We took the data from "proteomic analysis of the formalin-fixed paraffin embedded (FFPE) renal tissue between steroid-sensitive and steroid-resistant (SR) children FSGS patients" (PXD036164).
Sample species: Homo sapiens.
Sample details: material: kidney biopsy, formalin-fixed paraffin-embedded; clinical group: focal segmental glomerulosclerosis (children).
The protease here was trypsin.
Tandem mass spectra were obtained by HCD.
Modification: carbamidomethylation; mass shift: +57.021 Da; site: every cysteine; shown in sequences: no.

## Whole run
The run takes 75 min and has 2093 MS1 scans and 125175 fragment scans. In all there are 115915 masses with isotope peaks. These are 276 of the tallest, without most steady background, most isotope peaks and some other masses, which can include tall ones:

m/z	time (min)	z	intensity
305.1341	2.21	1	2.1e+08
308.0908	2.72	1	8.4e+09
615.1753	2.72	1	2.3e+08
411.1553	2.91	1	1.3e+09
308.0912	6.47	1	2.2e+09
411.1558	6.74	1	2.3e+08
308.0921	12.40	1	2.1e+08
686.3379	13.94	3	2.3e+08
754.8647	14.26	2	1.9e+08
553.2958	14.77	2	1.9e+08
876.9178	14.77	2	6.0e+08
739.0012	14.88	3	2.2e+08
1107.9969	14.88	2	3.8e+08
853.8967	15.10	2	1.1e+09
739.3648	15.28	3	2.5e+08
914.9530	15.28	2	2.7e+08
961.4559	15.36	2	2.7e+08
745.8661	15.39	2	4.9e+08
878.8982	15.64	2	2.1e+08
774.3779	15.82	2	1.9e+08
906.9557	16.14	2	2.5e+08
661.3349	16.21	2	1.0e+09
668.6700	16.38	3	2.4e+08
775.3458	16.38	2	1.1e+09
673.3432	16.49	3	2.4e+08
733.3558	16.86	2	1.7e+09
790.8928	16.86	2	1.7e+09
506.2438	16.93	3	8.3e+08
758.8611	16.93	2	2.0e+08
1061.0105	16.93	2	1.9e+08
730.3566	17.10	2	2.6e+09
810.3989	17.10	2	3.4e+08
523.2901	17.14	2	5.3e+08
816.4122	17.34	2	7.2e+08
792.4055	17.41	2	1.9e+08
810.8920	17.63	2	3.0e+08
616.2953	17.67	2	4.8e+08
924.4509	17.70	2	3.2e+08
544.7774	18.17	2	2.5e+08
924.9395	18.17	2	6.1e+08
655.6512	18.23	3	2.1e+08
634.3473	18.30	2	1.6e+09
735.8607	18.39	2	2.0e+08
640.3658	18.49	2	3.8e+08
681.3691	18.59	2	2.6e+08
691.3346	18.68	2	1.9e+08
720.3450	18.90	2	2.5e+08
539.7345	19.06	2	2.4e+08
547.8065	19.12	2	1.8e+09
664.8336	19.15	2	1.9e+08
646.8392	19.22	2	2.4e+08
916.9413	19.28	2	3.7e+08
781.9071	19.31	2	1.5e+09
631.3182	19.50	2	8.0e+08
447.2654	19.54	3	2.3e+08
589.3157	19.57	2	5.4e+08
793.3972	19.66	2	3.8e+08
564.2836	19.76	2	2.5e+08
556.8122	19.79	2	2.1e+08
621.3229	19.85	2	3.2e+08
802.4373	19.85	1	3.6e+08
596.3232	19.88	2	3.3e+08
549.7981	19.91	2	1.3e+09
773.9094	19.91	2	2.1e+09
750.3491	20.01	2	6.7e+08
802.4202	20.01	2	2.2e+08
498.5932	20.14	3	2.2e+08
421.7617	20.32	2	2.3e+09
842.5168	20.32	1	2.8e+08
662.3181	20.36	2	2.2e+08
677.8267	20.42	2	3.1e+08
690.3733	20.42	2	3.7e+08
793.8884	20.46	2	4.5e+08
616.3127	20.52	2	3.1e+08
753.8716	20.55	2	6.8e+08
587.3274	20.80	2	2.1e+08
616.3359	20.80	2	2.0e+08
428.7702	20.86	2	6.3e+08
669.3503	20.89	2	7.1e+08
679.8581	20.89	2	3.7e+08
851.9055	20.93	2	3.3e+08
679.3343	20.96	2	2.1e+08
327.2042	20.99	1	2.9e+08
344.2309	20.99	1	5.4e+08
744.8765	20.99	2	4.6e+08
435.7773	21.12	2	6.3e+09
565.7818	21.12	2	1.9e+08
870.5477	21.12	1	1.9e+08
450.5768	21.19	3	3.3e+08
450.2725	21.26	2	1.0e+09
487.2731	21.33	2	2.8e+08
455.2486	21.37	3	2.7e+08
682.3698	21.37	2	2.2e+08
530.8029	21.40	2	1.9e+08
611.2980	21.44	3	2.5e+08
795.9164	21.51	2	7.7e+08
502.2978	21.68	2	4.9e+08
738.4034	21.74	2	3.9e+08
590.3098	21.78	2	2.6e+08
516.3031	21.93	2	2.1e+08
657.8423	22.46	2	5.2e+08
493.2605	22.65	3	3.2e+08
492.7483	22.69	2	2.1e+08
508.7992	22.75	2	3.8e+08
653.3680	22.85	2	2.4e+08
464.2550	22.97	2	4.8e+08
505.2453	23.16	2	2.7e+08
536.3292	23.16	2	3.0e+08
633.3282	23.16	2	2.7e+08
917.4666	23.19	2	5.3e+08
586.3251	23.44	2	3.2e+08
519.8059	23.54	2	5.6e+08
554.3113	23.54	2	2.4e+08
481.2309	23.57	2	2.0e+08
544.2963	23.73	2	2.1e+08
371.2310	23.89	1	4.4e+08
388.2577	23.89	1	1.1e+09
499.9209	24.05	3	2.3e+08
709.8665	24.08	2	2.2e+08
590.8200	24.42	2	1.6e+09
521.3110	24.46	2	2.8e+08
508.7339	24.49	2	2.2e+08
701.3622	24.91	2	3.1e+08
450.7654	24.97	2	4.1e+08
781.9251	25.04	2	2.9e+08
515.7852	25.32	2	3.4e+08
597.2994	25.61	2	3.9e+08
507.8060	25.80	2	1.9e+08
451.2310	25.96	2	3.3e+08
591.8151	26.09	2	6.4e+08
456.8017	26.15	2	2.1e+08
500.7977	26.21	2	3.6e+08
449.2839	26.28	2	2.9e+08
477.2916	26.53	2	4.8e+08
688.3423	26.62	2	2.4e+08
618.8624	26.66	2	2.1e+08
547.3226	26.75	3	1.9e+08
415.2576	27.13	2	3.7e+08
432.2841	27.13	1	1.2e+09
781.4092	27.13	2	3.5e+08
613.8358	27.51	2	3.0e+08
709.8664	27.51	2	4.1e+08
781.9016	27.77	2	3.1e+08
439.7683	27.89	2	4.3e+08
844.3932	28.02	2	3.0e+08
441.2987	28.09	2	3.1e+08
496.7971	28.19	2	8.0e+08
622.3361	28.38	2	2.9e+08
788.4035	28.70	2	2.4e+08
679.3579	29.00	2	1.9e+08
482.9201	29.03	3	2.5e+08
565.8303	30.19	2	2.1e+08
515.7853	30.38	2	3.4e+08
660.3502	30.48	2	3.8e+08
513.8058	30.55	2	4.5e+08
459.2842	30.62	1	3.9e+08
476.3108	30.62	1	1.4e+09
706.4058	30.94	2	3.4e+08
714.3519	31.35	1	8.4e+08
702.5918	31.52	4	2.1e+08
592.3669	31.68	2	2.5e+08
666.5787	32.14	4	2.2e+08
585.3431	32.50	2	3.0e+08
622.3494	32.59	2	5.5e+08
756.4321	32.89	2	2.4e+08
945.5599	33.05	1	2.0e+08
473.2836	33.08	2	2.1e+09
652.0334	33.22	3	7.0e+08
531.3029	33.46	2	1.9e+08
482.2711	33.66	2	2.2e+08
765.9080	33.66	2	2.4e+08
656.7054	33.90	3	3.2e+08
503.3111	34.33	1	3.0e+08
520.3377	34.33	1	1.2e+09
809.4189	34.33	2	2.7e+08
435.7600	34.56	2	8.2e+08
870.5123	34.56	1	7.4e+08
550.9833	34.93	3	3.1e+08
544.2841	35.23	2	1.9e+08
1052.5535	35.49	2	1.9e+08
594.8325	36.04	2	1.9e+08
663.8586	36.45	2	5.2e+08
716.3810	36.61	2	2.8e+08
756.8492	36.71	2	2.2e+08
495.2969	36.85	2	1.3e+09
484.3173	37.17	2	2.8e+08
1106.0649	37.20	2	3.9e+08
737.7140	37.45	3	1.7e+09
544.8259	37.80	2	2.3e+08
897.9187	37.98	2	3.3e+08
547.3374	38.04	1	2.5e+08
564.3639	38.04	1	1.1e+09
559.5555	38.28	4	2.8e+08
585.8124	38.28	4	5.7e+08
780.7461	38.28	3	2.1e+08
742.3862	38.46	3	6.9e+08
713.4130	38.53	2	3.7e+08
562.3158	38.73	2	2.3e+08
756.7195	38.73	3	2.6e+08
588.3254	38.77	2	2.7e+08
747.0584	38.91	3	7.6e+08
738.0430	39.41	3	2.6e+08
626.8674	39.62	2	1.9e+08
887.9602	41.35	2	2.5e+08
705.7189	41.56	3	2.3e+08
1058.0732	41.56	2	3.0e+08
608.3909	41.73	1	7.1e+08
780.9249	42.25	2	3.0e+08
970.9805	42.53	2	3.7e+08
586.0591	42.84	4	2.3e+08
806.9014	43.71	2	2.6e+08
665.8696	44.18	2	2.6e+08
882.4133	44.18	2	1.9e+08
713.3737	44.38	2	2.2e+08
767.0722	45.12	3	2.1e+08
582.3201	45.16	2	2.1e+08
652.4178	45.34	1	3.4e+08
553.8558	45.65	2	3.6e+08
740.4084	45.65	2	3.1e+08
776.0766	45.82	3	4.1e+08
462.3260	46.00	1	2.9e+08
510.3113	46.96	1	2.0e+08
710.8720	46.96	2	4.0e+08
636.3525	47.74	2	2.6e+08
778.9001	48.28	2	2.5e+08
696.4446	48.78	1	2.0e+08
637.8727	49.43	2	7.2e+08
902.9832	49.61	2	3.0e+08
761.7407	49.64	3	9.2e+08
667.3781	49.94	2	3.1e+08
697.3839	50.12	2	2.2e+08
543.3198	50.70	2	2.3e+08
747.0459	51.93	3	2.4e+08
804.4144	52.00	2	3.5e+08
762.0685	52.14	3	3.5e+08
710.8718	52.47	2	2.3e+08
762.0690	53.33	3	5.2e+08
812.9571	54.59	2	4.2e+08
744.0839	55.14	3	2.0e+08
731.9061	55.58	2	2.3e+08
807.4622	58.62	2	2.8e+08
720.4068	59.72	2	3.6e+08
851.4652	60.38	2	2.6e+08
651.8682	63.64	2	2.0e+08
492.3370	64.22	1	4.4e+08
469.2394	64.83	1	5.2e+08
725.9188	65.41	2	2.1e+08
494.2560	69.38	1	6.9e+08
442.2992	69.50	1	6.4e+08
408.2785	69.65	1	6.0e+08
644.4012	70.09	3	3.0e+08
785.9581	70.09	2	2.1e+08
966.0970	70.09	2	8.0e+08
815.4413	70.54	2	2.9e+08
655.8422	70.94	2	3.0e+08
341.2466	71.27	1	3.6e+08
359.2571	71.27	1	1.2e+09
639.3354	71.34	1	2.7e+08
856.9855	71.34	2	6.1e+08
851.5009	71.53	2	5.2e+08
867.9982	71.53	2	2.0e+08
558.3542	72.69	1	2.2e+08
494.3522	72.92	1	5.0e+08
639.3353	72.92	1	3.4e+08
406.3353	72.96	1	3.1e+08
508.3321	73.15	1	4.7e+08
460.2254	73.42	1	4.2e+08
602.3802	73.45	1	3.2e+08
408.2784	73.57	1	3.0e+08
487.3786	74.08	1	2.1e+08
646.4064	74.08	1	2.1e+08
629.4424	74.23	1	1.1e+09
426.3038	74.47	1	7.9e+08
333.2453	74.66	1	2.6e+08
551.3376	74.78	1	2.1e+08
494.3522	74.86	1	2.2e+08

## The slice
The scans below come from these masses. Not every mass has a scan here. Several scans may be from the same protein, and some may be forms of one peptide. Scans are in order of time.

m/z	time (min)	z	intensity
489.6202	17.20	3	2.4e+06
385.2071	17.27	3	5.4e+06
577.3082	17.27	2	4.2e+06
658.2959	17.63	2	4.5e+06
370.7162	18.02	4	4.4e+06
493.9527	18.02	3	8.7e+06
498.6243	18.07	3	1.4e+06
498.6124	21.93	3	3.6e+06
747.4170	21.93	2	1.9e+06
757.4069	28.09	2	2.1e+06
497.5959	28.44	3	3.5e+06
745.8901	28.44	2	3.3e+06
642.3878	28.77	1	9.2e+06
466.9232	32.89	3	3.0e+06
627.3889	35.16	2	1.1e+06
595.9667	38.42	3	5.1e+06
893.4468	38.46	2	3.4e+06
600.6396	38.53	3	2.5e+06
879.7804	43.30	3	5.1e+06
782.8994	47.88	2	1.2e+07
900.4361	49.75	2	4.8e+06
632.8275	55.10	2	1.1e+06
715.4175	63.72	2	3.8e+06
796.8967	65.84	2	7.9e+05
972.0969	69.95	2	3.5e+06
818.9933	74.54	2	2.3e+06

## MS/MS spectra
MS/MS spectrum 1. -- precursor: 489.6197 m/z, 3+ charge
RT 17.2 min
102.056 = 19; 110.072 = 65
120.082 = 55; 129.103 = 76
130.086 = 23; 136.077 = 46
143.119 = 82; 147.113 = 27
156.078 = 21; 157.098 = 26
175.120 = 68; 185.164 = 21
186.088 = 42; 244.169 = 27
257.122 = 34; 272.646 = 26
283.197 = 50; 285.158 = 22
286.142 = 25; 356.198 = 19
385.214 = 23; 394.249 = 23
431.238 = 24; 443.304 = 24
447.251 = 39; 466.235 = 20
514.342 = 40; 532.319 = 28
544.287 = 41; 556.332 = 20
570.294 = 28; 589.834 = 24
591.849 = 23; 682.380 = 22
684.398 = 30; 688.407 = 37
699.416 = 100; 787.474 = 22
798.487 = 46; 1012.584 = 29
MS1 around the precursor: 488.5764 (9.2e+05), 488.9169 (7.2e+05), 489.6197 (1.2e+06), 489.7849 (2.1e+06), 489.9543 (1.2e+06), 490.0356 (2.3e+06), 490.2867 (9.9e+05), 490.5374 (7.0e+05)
Ranking:
1. VGQAVDVVGQAGK(me)PK - very likely
Protein: 26S proteasome non-ATPase regulatory subunit 2 (PSMD2, Q13200)
Matched peaks: 147.113: y1 +K; 244.169: y2 +P; 443.304: y4 +GK(me); 514.342: y5 +A; 699.416: y7 +GQ; 798.487: y8 +V; 1012.584: y10 +DV; 556.332: y11++ +V; 591.849: y12++ +A; 684.398: y14++ +GQ; 157.098: b2 +VG; 285.158: b3 +Q; 356.198: b4 +A; 570.294: b6 +VD; 130.086: y1-NH3; 682.380: y7-NH3; 129.103: a2; 186.088: int(GQ); 286.142: int(AVD); 385.214: int(AVDV)

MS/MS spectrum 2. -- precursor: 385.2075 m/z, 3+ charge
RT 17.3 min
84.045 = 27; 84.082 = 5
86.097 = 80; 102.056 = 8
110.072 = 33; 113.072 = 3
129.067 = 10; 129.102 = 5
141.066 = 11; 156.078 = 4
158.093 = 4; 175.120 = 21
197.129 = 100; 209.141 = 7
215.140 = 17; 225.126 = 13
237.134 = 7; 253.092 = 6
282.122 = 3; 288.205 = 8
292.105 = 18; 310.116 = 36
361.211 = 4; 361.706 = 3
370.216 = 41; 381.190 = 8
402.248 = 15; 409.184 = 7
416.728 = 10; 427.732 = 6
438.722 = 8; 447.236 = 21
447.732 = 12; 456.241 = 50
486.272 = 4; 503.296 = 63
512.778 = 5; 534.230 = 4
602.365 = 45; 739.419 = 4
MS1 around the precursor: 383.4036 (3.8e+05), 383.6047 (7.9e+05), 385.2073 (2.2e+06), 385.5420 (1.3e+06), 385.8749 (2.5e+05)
Ranking:
1. ELGDHVTNLR - near certain
Protein: Ferritin heavy chain (FTH1, P02794)
Matched peaks: 175.120: y1 +R; 288.205: y2 +L; 402.248: y3 +N; 503.296: y4 +T; 602.365: y5 +V; 739.419: y6 +H; 370.216: y6++; 427.732: y7++ +D; 456.241: y8++ +G; 512.778: y9++ +L; 158.093: y1-NH3; 486.272: y4-NH3; 361.211: y6-H2O++; 361.706: y6-NH3++; 447.236: y8-H2O++; 447.732: y8-NH3++; 225.126: b2-H2O; 534.230: b5-H2O; 102.056: a1; 215.140: a2; 209.141: int(HV-CO); 237.134: int(HV); 253.092: int(DH); 310.116: int(GDH); 409.184: int(GDHV); 84.045: immonium E-H2O; 86.097: immonium L/I; 110.072: immonium H

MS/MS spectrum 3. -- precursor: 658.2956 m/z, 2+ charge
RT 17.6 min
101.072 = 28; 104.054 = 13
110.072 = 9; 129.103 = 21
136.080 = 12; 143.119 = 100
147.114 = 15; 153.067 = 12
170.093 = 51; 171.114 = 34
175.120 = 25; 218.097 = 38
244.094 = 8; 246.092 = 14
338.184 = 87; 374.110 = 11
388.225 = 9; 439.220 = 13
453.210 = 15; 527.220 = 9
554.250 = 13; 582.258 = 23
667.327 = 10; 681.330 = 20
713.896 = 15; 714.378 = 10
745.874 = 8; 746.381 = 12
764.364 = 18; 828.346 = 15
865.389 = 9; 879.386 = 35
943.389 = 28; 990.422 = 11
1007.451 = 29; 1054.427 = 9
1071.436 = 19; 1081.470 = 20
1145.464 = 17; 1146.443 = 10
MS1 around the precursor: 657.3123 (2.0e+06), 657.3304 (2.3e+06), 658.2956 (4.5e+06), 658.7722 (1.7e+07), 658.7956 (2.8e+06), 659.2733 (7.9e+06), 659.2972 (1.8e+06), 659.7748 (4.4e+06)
Ranking:
1. AVDTDM(ox)IDYEK - near certain
Protein: Nucleoside diphosphate phosphatase ENTPD5 (ENTPD5, O75356)
Matched peaks: 147.114: y1 +K; 439.220: y3 +YE; 554.250: y4 +D; 667.327: y5 +I; 1145.464: y9; 171.114: b2 +AV; 129.103: y1-H2O; 1081.470: y9-CH4SO; 143.119: a2; 104.054: immonium M

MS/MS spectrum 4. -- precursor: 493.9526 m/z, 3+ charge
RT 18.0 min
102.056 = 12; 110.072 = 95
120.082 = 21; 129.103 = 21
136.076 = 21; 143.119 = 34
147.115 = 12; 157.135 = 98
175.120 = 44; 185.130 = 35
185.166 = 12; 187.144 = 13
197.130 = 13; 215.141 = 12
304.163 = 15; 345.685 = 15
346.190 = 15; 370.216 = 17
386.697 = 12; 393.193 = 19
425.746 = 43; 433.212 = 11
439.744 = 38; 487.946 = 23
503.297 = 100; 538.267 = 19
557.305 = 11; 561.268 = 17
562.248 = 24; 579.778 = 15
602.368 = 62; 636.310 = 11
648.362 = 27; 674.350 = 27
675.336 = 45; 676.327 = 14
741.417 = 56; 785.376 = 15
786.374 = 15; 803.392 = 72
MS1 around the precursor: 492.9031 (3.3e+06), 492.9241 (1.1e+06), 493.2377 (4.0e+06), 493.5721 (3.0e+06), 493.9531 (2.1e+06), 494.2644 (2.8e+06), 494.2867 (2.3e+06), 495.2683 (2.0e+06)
Ranking:
1. AIK(me)ELGDHVTNLR - long shot
2. AIKE(me)LGDHVTNLR - long shot
3. AIKELGD(me)HVTNLR - long shot
The peaks do not settle the modification site.
Protein: Ferritin heavy chain (FTH1, P02794), if the peptide is right
Matched peaks for the leading candidate: 175.120: y1 +R; 503.297: y4 +TNL; 602.368: y5 +V; 370.216: y6++ +H; 648.362: y11++; 185.130: b2 +AI; 741.417: b7; 439.744: b8++ +H; 157.135: a2; 487.946: prec-H2O+++; 102.056: immonium E; 110.072: immonium H

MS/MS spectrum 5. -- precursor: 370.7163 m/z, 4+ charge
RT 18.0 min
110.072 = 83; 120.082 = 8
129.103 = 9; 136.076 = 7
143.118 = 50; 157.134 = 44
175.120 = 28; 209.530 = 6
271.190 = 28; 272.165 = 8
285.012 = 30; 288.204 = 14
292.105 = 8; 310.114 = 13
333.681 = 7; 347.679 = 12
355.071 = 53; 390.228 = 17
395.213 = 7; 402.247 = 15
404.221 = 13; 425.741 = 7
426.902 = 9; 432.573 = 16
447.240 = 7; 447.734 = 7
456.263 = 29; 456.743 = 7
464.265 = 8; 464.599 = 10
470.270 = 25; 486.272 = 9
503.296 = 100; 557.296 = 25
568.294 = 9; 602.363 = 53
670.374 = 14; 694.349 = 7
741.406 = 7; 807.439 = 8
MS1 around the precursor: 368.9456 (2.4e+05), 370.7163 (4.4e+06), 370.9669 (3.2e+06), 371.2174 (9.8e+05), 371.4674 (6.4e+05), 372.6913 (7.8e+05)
Against scan 2, this peptide measures about 326.24 Da heavier. The peaks in common include scan 2's y1, y2, y3, y4 and y5.
Ranking:
1. AIK(me)ELGDHVTNLR - toss-up
2. AIKE(me)LGDHVTNLR - long shot
3. AIKELGD(me)HVTNLR - long shot
The peaks do not settle the modification site.
Protein: Ferritin heavy chain (FTH1, P02794)
Matched peaks for the leading candidate: 175.120: y1 +R; 288.204: y2 +L; 402.247: y3 +N; 503.296: y4 +T; 602.363: y5 +V; 432.573: y11+++; 470.270: y12+++ +I; 486.272: y4-NH3; 568.294: y10-H2O++; 157.134: a2; 310.114: int(GDH); 110.072: immonium H

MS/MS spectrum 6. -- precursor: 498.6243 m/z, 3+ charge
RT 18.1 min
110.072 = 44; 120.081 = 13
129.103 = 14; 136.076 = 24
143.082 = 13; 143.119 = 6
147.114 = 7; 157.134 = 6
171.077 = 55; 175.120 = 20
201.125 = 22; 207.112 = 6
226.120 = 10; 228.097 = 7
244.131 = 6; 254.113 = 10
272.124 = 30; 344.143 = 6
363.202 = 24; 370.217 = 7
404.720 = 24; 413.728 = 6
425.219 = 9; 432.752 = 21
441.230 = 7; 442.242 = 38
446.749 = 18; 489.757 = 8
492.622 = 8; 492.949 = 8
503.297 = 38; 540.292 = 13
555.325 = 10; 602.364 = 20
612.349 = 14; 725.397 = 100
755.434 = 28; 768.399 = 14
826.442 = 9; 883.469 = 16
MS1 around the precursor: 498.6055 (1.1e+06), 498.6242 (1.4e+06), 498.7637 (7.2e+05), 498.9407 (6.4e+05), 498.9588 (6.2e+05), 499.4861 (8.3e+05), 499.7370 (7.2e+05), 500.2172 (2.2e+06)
Ranking:
1. AIK(me2)ELGDHVTNLR - long shot
Protein: Ferritin heavy chain (FTH1, P02794), if the peptide is right
Matched peaks: 175.120: y1 +R; 503.297: y4 +TNL; 602.364: y5 +V; 370.217: y6++ +H; 755.434: b7; 446.749: b8++ +H; 157.134: a2; 492.622: prec-H2O+++; 492.949: prec-NH3+++; 110.072: immonium H

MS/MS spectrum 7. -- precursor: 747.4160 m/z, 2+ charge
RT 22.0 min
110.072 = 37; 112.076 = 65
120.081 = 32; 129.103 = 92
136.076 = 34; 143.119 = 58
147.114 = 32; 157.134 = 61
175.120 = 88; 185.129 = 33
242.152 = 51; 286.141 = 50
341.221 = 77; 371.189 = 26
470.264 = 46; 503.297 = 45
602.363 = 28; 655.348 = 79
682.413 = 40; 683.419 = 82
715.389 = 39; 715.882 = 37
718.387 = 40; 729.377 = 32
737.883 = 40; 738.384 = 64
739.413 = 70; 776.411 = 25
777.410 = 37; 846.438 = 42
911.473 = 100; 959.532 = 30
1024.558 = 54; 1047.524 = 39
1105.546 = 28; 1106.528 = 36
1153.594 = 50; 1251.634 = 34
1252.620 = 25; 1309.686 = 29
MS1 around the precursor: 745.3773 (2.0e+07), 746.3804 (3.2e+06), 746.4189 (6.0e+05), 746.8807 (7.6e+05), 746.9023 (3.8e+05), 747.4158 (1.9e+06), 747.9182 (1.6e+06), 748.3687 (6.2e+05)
Compared with scan 2, this peptide measures about 340.22 Da heavier. The peaks in common include that scan's y1, y4, y5 and y6.
Ranking:
1. AIK(fo)ELGDHVTNLR - very likely
Protein: Ferritin heavy chain (FTH1, P02794)
Matched peaks: 175.120: y1 +R; 503.297: y4 +TNL; 602.363: y5 +V; 739.413: y6 +H; 911.473: y8 +GD; 1024.558: y9 +L; 1153.594: y10 +E; 1309.686: y11 +K(fo); 655.348: y11++; 185.129: b2 +AI; 341.221: b3 +K(fo); 470.264: b4 +E; 157.134: a2; 286.141: int(K(fo)E); 110.072: immonium H

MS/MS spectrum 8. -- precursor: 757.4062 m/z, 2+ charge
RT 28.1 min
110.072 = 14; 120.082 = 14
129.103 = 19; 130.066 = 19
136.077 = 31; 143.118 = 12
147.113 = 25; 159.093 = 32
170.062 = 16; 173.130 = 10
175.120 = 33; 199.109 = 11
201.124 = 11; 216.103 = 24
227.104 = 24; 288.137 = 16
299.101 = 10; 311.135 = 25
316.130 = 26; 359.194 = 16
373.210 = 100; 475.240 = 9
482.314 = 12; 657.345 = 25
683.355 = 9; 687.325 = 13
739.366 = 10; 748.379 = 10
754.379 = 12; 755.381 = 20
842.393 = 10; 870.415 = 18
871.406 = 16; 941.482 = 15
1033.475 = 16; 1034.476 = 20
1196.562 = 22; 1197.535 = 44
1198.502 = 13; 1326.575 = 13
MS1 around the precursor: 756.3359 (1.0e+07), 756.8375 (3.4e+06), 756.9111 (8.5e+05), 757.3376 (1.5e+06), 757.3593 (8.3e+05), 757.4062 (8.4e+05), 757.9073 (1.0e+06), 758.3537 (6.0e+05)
Ranking:
1. LSPELM(ox)NQLVPEK - very likely
Protein: Solute carrier family 22 member 13 (SLC22A13, Q9Y226)
Matched peaks: 147.113: y1 +K; 373.210: y3 +PE; 657.345: y11++; 201.124: b2 +LS; 129.103: y1-H2O; 173.130: a2

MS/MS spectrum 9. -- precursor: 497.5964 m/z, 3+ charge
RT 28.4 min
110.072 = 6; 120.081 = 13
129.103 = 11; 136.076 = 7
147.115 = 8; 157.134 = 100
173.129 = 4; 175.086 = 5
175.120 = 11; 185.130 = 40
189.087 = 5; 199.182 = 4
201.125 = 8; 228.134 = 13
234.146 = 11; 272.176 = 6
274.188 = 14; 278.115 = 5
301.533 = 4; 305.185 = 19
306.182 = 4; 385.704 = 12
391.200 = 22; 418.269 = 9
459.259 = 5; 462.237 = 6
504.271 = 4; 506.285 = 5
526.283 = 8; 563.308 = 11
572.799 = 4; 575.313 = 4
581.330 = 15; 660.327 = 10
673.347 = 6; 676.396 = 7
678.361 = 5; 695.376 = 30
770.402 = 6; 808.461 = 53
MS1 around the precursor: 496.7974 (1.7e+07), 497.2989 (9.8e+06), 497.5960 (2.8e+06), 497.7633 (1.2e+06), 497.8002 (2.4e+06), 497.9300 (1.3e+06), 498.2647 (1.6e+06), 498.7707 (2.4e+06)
Ranking:
1. DTLQDLELGPHPR - very likely
Protein: Solute carrier family 22 member 13 (SLC22A13, Q9Y226)
Matched peaks: 175.120: y1 +R; 272.176: y2 +P; 506.285: y4 +PH; 563.308: y5 +G; 676.396: y6 +L; 572.799: y10-NH3++; 189.087: a2; 110.072: immonium H
Probable second peptide in the scan: AILNYIASK/2 at m/z 496.80, with 147.115: y1; 185.130: b2; 234.146: y2; 305.185: y3; 418.269: y4; 581.330: y5; 695.376: y6; 808.461: y7

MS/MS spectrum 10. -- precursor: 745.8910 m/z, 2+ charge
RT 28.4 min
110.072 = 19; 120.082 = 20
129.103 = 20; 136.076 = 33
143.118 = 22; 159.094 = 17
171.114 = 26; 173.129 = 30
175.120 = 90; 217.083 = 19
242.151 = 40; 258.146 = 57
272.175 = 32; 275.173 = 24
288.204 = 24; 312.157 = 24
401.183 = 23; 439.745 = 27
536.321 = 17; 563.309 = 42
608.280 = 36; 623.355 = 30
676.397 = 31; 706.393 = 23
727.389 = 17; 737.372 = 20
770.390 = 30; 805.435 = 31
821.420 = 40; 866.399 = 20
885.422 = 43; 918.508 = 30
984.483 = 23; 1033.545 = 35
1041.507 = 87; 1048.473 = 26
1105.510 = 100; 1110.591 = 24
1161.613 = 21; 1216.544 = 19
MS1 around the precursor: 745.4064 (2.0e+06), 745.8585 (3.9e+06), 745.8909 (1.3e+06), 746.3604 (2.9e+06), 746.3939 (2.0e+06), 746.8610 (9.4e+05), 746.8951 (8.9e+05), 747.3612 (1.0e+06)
Same neutral mass as scan 9, at another charge and at about the same time. Shared peaks include that scan's y1, y2, y5 and y6.
Ranking:
1. DTLQDLELGPHPR - near certain
Protein: Solute carrier family 22 member 13 (SLC22A13, Q9Y226)
Matched peaks: 175.120: y1 +R; 272.175: y2 +P; 563.309: y5 +GPH; 676.397: y6 +L; 805.435: y7 +E; 918.508: y8 +L; 1033.545: y9 +D; 1161.613: y10 +Q; 217.083: b2 +DT; 312.157: b3-H2O; 737.372: prec-NH3++; 110.072: immonium H
Probable second peptide in the scan: SGLQGYDM(ox)STFIR/2 at m/z 745.86, with 258.146: b3; 288.204: y2; 536.321: y4; 623.355: y5; 770.390: y6; 885.422: y7; 1105.510: y9

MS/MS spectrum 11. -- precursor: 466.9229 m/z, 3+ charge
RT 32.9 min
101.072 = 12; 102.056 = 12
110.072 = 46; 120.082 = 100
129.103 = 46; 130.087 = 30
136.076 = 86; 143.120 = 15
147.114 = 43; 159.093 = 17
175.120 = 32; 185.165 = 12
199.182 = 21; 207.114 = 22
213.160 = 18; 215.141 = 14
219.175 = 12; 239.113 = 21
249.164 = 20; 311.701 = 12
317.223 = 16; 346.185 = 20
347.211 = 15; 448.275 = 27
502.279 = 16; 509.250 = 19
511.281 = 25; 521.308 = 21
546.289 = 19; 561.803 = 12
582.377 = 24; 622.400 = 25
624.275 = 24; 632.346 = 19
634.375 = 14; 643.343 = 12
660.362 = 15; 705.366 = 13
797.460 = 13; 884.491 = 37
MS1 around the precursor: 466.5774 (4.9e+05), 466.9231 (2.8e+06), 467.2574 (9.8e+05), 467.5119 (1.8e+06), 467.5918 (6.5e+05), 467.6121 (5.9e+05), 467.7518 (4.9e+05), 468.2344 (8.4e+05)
Ranking:
1. LYTHSYLGFGLK - near certain
Protein: Nucleoside diphosphate phosphatase ENTPD5 (ENTPD5, O75356)
Matched peaks: 147.114: y1 +K; 317.223: y3 +GL; 521.308: y5 +GF; 797.460: y7 +YL; 884.491: y8 +S; 511.281: y9++ +H; 561.803: y10++ +T; 643.343: y11++ +Y; 129.103: y1-H2O; 130.087: y1-NH3; 502.279: y9-H2O++; 249.164: a2; 110.072: immonium H; 120.082: immonium F; 136.076: immonium Y

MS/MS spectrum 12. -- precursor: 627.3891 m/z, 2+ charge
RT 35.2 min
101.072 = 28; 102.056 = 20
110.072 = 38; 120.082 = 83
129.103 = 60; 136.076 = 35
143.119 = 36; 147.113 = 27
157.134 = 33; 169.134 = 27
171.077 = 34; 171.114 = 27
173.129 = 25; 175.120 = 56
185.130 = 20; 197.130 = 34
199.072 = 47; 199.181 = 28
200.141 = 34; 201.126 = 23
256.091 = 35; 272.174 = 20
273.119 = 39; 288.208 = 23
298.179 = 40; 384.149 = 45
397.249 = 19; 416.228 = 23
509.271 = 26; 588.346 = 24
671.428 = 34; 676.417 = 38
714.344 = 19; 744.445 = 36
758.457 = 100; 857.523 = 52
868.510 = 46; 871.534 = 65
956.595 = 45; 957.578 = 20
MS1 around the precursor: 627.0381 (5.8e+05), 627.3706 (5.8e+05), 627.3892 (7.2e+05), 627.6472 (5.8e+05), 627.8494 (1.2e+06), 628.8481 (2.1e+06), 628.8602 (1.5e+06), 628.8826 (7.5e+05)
Ranking:
1. TPVVLK(fo)ATAGLR - very likely
Protein: Nucleoside diphosphate phosphatase ENTPD5 (ENTPD5, O75356)
Matched peaks: 175.120: y1 +R; 288.208: y2 +L; 588.346: y6; 744.445: y7 +K(fo); 857.523: y8 +L; 956.595: y9 +V; 298.179: b3 +TPV; 397.249: b4 +V; 171.114: a2

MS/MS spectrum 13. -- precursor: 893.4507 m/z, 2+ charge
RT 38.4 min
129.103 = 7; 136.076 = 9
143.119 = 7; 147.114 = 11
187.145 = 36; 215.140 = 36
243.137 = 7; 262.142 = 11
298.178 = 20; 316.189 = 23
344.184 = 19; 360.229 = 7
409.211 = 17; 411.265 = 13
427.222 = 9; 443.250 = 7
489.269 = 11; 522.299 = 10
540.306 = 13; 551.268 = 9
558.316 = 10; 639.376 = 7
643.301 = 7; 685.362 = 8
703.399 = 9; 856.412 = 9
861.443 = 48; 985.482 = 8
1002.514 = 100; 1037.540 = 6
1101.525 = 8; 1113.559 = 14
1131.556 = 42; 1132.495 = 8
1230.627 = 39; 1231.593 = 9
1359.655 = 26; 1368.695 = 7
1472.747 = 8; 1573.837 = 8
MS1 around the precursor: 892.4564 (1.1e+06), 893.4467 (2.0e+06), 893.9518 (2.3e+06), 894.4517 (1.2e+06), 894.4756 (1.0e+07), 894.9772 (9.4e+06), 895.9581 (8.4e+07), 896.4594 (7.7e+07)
Ranking:
1. K(me)M(ox)GAPESGLAEYLFDK - long shot
Protein: Ferritin heavy chain (FTH1, P02794), if the peptide is right
Matched peaks: 147.114: y1 +K; 262.142: y2 +D; 409.211: y3 +F; 522.299: y4 +L; 685.362: y5 +Y; 1368.695: y12; 1101.525: b11; 551.268: b11++; 129.103: y1-H2O; 1037.540: y9-H2O; 1359.655: b13-H2O; 861.443: prec-CH4SO++; 136.076: immonium Y

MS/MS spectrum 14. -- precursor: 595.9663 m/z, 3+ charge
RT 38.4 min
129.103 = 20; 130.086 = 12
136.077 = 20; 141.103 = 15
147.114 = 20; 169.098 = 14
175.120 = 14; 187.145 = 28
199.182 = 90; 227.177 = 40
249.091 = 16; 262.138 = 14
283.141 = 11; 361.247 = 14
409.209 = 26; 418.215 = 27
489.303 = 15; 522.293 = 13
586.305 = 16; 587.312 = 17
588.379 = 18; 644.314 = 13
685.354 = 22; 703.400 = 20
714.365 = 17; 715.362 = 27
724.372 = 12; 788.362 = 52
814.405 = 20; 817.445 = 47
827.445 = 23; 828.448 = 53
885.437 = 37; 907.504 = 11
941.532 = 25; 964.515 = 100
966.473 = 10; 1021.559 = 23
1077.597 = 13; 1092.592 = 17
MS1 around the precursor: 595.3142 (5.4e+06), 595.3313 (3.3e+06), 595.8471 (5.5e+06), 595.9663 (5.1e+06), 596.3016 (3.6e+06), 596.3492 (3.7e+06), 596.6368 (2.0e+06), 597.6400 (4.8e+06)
Ranking:
1. K(me)M(ox)GAPESGLAEYLFDK - likely
2. KM(ox)GAPE(me)SGLAEYLFDK - long shot
The peaks do not settle the modification site.
Protein: Ferritin heavy chain (FTH1, P02794), if the peptide is right
Matched peaks for the leading candidate: 147.114: y1 +K; 262.138: y2 +D; 409.209: y3 +F; 522.293: y4 +L; 685.354: y5 +Y; 814.405: y6 +E; 885.437: y7 +A; 418.215: b4; 644.314: b6 +PE; 788.362: b8 +SG; 129.103: y1-H2O; 130.086: y1-NH3; 136.077: immonium Y

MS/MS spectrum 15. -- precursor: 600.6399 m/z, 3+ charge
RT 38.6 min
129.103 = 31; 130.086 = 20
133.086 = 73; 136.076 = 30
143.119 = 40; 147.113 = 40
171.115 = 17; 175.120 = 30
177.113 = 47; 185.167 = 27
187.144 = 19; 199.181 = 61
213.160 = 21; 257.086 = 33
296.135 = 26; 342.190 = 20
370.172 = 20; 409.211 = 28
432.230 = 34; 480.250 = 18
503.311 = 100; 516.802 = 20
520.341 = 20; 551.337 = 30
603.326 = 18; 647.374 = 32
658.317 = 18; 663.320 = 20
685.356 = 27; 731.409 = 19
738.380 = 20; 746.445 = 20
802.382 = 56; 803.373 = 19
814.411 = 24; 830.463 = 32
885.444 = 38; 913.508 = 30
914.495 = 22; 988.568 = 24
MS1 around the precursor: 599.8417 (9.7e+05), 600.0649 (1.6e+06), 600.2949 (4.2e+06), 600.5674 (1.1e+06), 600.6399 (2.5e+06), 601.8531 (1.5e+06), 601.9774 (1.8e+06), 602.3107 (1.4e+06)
Ranking:
1. K(me2)M(ox)GAPESGLAEYLFDK - likely
Protein: Ferritin heavy chain (FTH1, P02794), if the peptide is right
Matched peaks: 147.113: y1 +K; 409.211: y3 +FD; 685.356: y5 +YL; 814.411: y6 +E; 885.444: y7 +A; 432.230: b4; 658.317: b6 +PE; 802.382: b8 +SG; 129.103: y1-H2O; 130.086: y1-NH3; 738.380: b8-CH4SO; 136.076: immonium Y

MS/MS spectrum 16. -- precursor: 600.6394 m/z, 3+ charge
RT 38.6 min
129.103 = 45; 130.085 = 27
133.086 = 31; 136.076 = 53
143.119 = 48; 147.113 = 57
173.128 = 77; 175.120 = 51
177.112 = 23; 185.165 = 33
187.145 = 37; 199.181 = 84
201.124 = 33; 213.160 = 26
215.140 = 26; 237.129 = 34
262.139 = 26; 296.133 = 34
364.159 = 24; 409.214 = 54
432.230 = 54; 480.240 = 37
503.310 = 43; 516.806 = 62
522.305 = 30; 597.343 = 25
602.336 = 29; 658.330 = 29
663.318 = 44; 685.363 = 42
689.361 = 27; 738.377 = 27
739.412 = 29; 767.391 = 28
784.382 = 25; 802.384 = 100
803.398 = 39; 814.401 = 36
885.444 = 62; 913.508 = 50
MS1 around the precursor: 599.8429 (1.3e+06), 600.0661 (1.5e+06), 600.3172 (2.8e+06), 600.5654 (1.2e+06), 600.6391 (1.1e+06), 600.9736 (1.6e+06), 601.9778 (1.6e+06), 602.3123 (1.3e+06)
Ranking:
1. K(me)M(ox)GAPE(me)SGLAEYLFDK - likely
2. K(me)MGAP(ox)E(me)SGLAEYLFDK - long shot
The peaks do not settle the modification site.
Protein: Ferritin heavy chain (FTH1, P02794)
Matched peaks for the leading candidate: 147.113: y1 +K; 262.139: y2 +D; 409.214: y3 +F; 522.305: y4 +L; 685.363: y5 +Y; 814.401: y6 +E; 885.444: y7 +A; 658.330: b6; 802.384: b8 +SG; 129.103: y1-H2O; 130.085: y1-NH3; 784.382: b8-H2O; 136.076: immonium Y

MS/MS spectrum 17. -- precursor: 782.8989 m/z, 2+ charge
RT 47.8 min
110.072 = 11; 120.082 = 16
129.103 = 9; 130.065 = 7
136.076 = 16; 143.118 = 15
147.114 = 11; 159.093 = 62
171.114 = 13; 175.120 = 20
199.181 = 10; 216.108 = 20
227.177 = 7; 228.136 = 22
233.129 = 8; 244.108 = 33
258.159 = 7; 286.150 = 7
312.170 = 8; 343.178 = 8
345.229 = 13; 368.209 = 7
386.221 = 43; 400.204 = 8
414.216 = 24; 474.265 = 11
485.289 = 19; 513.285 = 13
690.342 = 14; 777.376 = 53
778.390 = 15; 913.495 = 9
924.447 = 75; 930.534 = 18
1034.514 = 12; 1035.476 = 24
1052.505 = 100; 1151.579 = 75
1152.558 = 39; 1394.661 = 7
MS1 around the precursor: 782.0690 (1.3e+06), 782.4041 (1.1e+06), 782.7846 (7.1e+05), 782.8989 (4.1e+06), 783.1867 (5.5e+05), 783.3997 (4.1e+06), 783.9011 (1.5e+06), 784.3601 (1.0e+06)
Ranking:
1. GLGWVQFSSEEGLR - near certain
Protein: SRA stem-loop-interacting RNA-binding protein, mitochondrial (SLIRP, Q9GZT3)
Matched peaks: 175.120: y1 +R; 345.229: y3 +GL; 474.265: y4 +E; 690.342: y6 +SE; 777.376: y7 +S; 924.447: y8 +F; 1052.505: y9 +Q; 1151.579: y10 +V; 1394.661: y12 +GW; 171.114: b2 +GL; 228.136: b3 +G; 414.216: b4 +W; 513.285: b5 +V; 1035.476: y9-NH3; 143.118: a2; 386.221: a4; 485.289: a5; 244.108: int(GW); 343.178: int(GWV); 120.082: immonium F; 159.093: immonium W

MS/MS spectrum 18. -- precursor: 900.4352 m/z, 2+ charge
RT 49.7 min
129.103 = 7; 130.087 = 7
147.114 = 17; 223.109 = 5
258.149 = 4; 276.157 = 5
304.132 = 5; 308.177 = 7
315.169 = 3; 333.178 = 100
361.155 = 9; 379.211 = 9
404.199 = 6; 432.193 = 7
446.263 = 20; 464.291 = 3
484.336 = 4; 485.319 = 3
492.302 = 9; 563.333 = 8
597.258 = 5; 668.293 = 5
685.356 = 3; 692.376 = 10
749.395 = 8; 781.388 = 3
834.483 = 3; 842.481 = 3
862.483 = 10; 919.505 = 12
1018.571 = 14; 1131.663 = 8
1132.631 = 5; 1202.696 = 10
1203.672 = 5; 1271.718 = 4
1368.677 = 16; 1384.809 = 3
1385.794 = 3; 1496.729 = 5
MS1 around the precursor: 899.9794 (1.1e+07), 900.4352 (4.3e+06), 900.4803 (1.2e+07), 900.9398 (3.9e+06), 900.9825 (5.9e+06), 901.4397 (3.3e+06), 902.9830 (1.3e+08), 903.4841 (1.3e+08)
Ranking:
1. K(fo)M(ox)GAPESGLAEYLFDK - toss-up
Protein: Ferritin heavy chain (FTH1, P02794), if the peptide is right
Matched peaks: 147.114: y1 +K; 685.356: y5; 1368.677: y12; 1496.729: y14 +GA; 304.132: b2 +K(fo)M(ox); 361.155: b3 +G; 432.193: b4 +A; 130.087: y1-NH3; 129.103: a1; 404.199: a4

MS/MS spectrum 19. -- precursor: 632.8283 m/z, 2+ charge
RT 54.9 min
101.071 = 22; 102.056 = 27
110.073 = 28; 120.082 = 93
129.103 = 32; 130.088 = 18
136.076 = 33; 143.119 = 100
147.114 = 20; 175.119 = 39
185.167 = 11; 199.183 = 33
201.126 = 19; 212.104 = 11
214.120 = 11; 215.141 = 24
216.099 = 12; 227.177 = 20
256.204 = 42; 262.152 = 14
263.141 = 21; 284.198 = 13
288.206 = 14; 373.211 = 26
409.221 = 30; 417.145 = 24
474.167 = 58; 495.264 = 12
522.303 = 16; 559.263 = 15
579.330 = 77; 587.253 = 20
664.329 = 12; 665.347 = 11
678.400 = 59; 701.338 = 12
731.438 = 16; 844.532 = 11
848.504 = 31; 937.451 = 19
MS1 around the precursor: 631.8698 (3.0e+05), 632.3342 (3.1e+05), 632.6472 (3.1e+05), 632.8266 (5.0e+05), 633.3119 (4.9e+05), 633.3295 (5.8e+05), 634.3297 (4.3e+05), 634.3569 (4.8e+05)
Ranking:
1. (pyro)-QTGM(ox)GLVGIFSR - near certain
Protein: Solute carrier family 22 member 13 (SLC22A13, Q9Y226)
Matched peaks: 175.119: y1 +R; 262.152: y2 +S; 409.221: y3 +F; 522.303: y4 +I; 579.330: y5 +G; 678.400: y6 +V; 848.504: y8 +GL; 417.145: b4; 474.167: b5 +G; 587.253: b6 +L; 101.071: immonium Q; 120.082: immonium F

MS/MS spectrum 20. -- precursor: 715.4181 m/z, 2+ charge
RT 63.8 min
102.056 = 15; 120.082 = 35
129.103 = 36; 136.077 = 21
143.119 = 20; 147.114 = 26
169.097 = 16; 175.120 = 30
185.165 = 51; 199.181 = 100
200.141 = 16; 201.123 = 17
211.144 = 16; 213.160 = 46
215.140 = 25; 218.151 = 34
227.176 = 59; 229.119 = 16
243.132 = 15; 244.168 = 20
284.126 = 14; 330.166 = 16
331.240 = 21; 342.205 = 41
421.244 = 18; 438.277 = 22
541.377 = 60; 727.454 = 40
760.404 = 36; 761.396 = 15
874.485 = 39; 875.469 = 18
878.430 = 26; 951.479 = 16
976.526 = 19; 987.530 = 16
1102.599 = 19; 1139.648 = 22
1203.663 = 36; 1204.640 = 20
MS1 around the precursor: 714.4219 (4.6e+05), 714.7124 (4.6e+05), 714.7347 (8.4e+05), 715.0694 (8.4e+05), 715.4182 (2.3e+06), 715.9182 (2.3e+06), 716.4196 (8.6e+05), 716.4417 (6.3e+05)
Ranking:
1. ILTDIM(ox)WPIIAK - near certain
Protein: Bifunctional coenzyme A synthase (COASY, Q13057)
Matched peaks: 147.114: y1 +K; 218.151: y2 +A; 331.240: y3 +I; 541.377: y5 +PI; 727.454: y6 +W; 874.485: y7 +M(ox); 1102.599: y9 +DI; 1203.663: y10 +T; 227.176: b2 +IL; 129.103: y1-H2O; 200.141: y2-H2O; 201.123: y2-NH3; 1139.648: y10-CH4SO; 199.181: a2; 330.166: int(LTD)

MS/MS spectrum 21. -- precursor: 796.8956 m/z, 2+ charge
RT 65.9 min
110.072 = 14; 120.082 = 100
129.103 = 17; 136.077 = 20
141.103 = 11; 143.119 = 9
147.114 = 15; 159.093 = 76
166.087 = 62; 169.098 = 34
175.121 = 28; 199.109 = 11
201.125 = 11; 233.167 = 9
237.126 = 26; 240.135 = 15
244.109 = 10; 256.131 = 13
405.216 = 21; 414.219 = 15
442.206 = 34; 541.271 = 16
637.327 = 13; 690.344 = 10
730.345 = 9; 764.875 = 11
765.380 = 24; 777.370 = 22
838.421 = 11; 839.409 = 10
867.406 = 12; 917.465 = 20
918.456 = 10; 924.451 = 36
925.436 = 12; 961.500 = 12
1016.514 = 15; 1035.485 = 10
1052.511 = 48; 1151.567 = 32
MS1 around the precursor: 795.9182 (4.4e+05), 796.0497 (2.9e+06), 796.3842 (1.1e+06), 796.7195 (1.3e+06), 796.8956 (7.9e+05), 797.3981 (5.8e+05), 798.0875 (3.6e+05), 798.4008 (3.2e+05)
Compared with scan 17, this peptide measures about 27.99 Da heavier. Recurring here: that scan's y1, y6, y7, y8, y9 and y10. Moved by the same mass: that scan's b2 to 199.109, b3 to 256.131, b4 to 442.206, b5 to 541.271.
Ranking:
1. (fo)-GLGWVQFSSEEGLR - very likely
Protein: SRA stem-loop-interacting RNA-binding protein, mitochondrial (SLIRP, Q9GZT3)
Matched peaks: 175.121: y1 +R; 690.344: y6; 777.370: y7 +S; 924.451: y8 +F; 1052.511: y9 +Q; 1151.567: y10 +V; 199.109: b2 +(fo)-GL; 256.131: b3 +G; 442.206: b4 +W; 541.271: b5 +V; 1035.485: y9-NH3; 414.219: a4; 244.109: int(GW); 120.082: immonium F; 159.093: immonium W

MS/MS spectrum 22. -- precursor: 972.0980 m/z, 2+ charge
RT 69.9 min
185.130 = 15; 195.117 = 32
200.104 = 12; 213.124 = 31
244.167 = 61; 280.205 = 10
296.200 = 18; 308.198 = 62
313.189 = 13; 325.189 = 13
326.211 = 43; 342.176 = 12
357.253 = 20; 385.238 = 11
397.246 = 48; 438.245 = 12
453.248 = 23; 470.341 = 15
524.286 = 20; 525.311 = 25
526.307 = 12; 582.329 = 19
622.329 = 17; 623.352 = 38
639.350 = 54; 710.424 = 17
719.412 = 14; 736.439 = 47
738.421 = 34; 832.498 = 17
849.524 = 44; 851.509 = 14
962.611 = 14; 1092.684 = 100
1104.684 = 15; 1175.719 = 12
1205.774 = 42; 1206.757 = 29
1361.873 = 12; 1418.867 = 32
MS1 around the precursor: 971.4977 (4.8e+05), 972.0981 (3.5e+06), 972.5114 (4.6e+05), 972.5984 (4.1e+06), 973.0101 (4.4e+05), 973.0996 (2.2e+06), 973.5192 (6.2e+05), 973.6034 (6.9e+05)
Ranking:
1. TPVVLKATAGLRLLPEHK - long shot
Protein: Nucleoside diphosphate phosphatase ENTPD5 (ENTPD5, O75356), if the peptide is right
Matched peaks: 623.352: y5; 736.439: y6 +L; 397.246: b4; 719.412: y6-NH3

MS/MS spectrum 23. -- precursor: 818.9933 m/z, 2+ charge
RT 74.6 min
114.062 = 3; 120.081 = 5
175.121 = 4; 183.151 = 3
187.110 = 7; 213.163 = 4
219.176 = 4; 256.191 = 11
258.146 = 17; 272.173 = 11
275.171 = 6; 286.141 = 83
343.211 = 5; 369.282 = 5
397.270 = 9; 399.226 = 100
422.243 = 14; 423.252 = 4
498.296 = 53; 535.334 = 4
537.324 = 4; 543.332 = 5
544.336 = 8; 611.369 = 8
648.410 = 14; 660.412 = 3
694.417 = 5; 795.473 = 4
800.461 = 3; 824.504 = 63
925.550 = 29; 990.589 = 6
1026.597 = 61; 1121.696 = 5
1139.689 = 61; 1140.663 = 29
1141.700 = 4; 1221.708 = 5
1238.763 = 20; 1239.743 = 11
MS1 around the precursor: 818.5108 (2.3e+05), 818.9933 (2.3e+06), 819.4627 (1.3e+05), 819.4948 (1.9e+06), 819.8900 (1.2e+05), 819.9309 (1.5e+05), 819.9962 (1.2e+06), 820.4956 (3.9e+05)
Ranking:
1. (fo)-SGLLVLTTPLASLAPR - very likely
Protein: Bifunctional coenzyme A synthase (COASY, Q13057)
Matched peaks: 175.121: y1 +R; 272.173: y2 +P; 343.211: y3 +A; 543.332: y5 +SL; 824.504: y8 +PLA; 925.550: y9 +T; 1026.597: y10 +T; 1139.689: y11 +L; 1238.763: y12 +V; 286.141: b3 +(fo)-SGL; 399.226: b4 +L; 498.296: b5 +V; 694.417: b7-H2O; 795.473: b8-H2O; 258.146: a3; 213.163: int(LV)

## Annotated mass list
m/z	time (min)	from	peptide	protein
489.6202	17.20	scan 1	VGQAVDVVGQAGK(me)PK	PSMD2
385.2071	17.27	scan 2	ELGDHVTNLR	FTH1
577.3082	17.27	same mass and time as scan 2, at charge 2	ELGDHVTNLR	FTH1
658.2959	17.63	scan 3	AVDTDM(ox)IDYEK	ENTPD5
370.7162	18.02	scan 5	AIK(me)ELGDHVTNLR (site uncertain)	FTH1
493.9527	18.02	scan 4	AIK(me)ELGDHVTNLR (only a guess)	FTH1, if the peptide is right
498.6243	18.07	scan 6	AIK(me2)ELGDHVTNLR (only a guess)	FTH1, if the peptide is right
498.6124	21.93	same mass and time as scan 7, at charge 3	AIK(fo)ELGDHVTNLR	FTH1
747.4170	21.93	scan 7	AIK(fo)ELGDHVTNLR	FTH1
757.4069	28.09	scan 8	LSPELM(ox)NQLVPEK	SLC22A13
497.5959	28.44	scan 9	DTLQDLELGPHPR	SLC22A13
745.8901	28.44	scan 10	DTLQDLELGPHPR	SLC22A13
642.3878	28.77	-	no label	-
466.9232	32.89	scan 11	LYTHSYLGFGLK	ENTPD5
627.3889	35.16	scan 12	TPVVLK(fo)ATAGLR	ENTPD5
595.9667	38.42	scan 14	K(me)M(ox)GAPESGLAEYLFDK (uncertain)	FTH1, if the peptide is right
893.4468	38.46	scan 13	K(me)M(ox)GAPESGLAEYLFDK (only a guess)	FTH1, if the peptide is right
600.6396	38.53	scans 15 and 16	K(me2)M(ox)GAPESGLAEYLFDK (uncertain)	FTH1, if the peptide is right
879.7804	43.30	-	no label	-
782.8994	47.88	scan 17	GLGWVQFSSEEGLR	SLIRP
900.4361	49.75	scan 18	K(fo)M(ox)GAPESGLAEYLFDK (only a guess)	FTH1, if the peptide is right
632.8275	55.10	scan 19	(pyro)-QTGM(ox)GLVGIFSR	SLC22A13
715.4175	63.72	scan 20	ILTDIM(ox)WPIIAK	COASY
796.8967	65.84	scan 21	(fo)-GLGWVQFSSEEGLR	SLIRP
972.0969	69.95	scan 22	TPVVLKATAGLRLLPEHK (only a guess)	ENTPD5, if the peptide is right
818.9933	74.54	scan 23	(fo)-SGLLVLTTPLASLAPR	COASY

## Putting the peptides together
- Scans 2, 5, 7 and 16: 3 peptides of Ferritin heavy chain (FTH1, P02794). These scans cover residues 145-173 of its 183 residues. Scans 4, 6, 13, 14, 15 and 18 may belong here too.
- Scans 3, 11 and 12: 3 peptides of Nucleoside diphosphate phosphatase ENTPD5 (ENTPD5, O75356). These scans cover residues 123-134, 237-248 and 336-346 of its 428 residues. Scan 22 may belong here too.
- Scans 8, 9, 10 and 19: 3 peptides of Solute carrier family 22 member 13 (SLC22A13, Q9Y226). These scans cover residues 302-314, 450-461 and 509-521 of its 551 residues.
- Scans 20 and 23: 2 peptides of Bifunctional coenzyme A synthase (COASY, Q13057). These scans cover residues 6-21 and 439-450 of its 564 residues.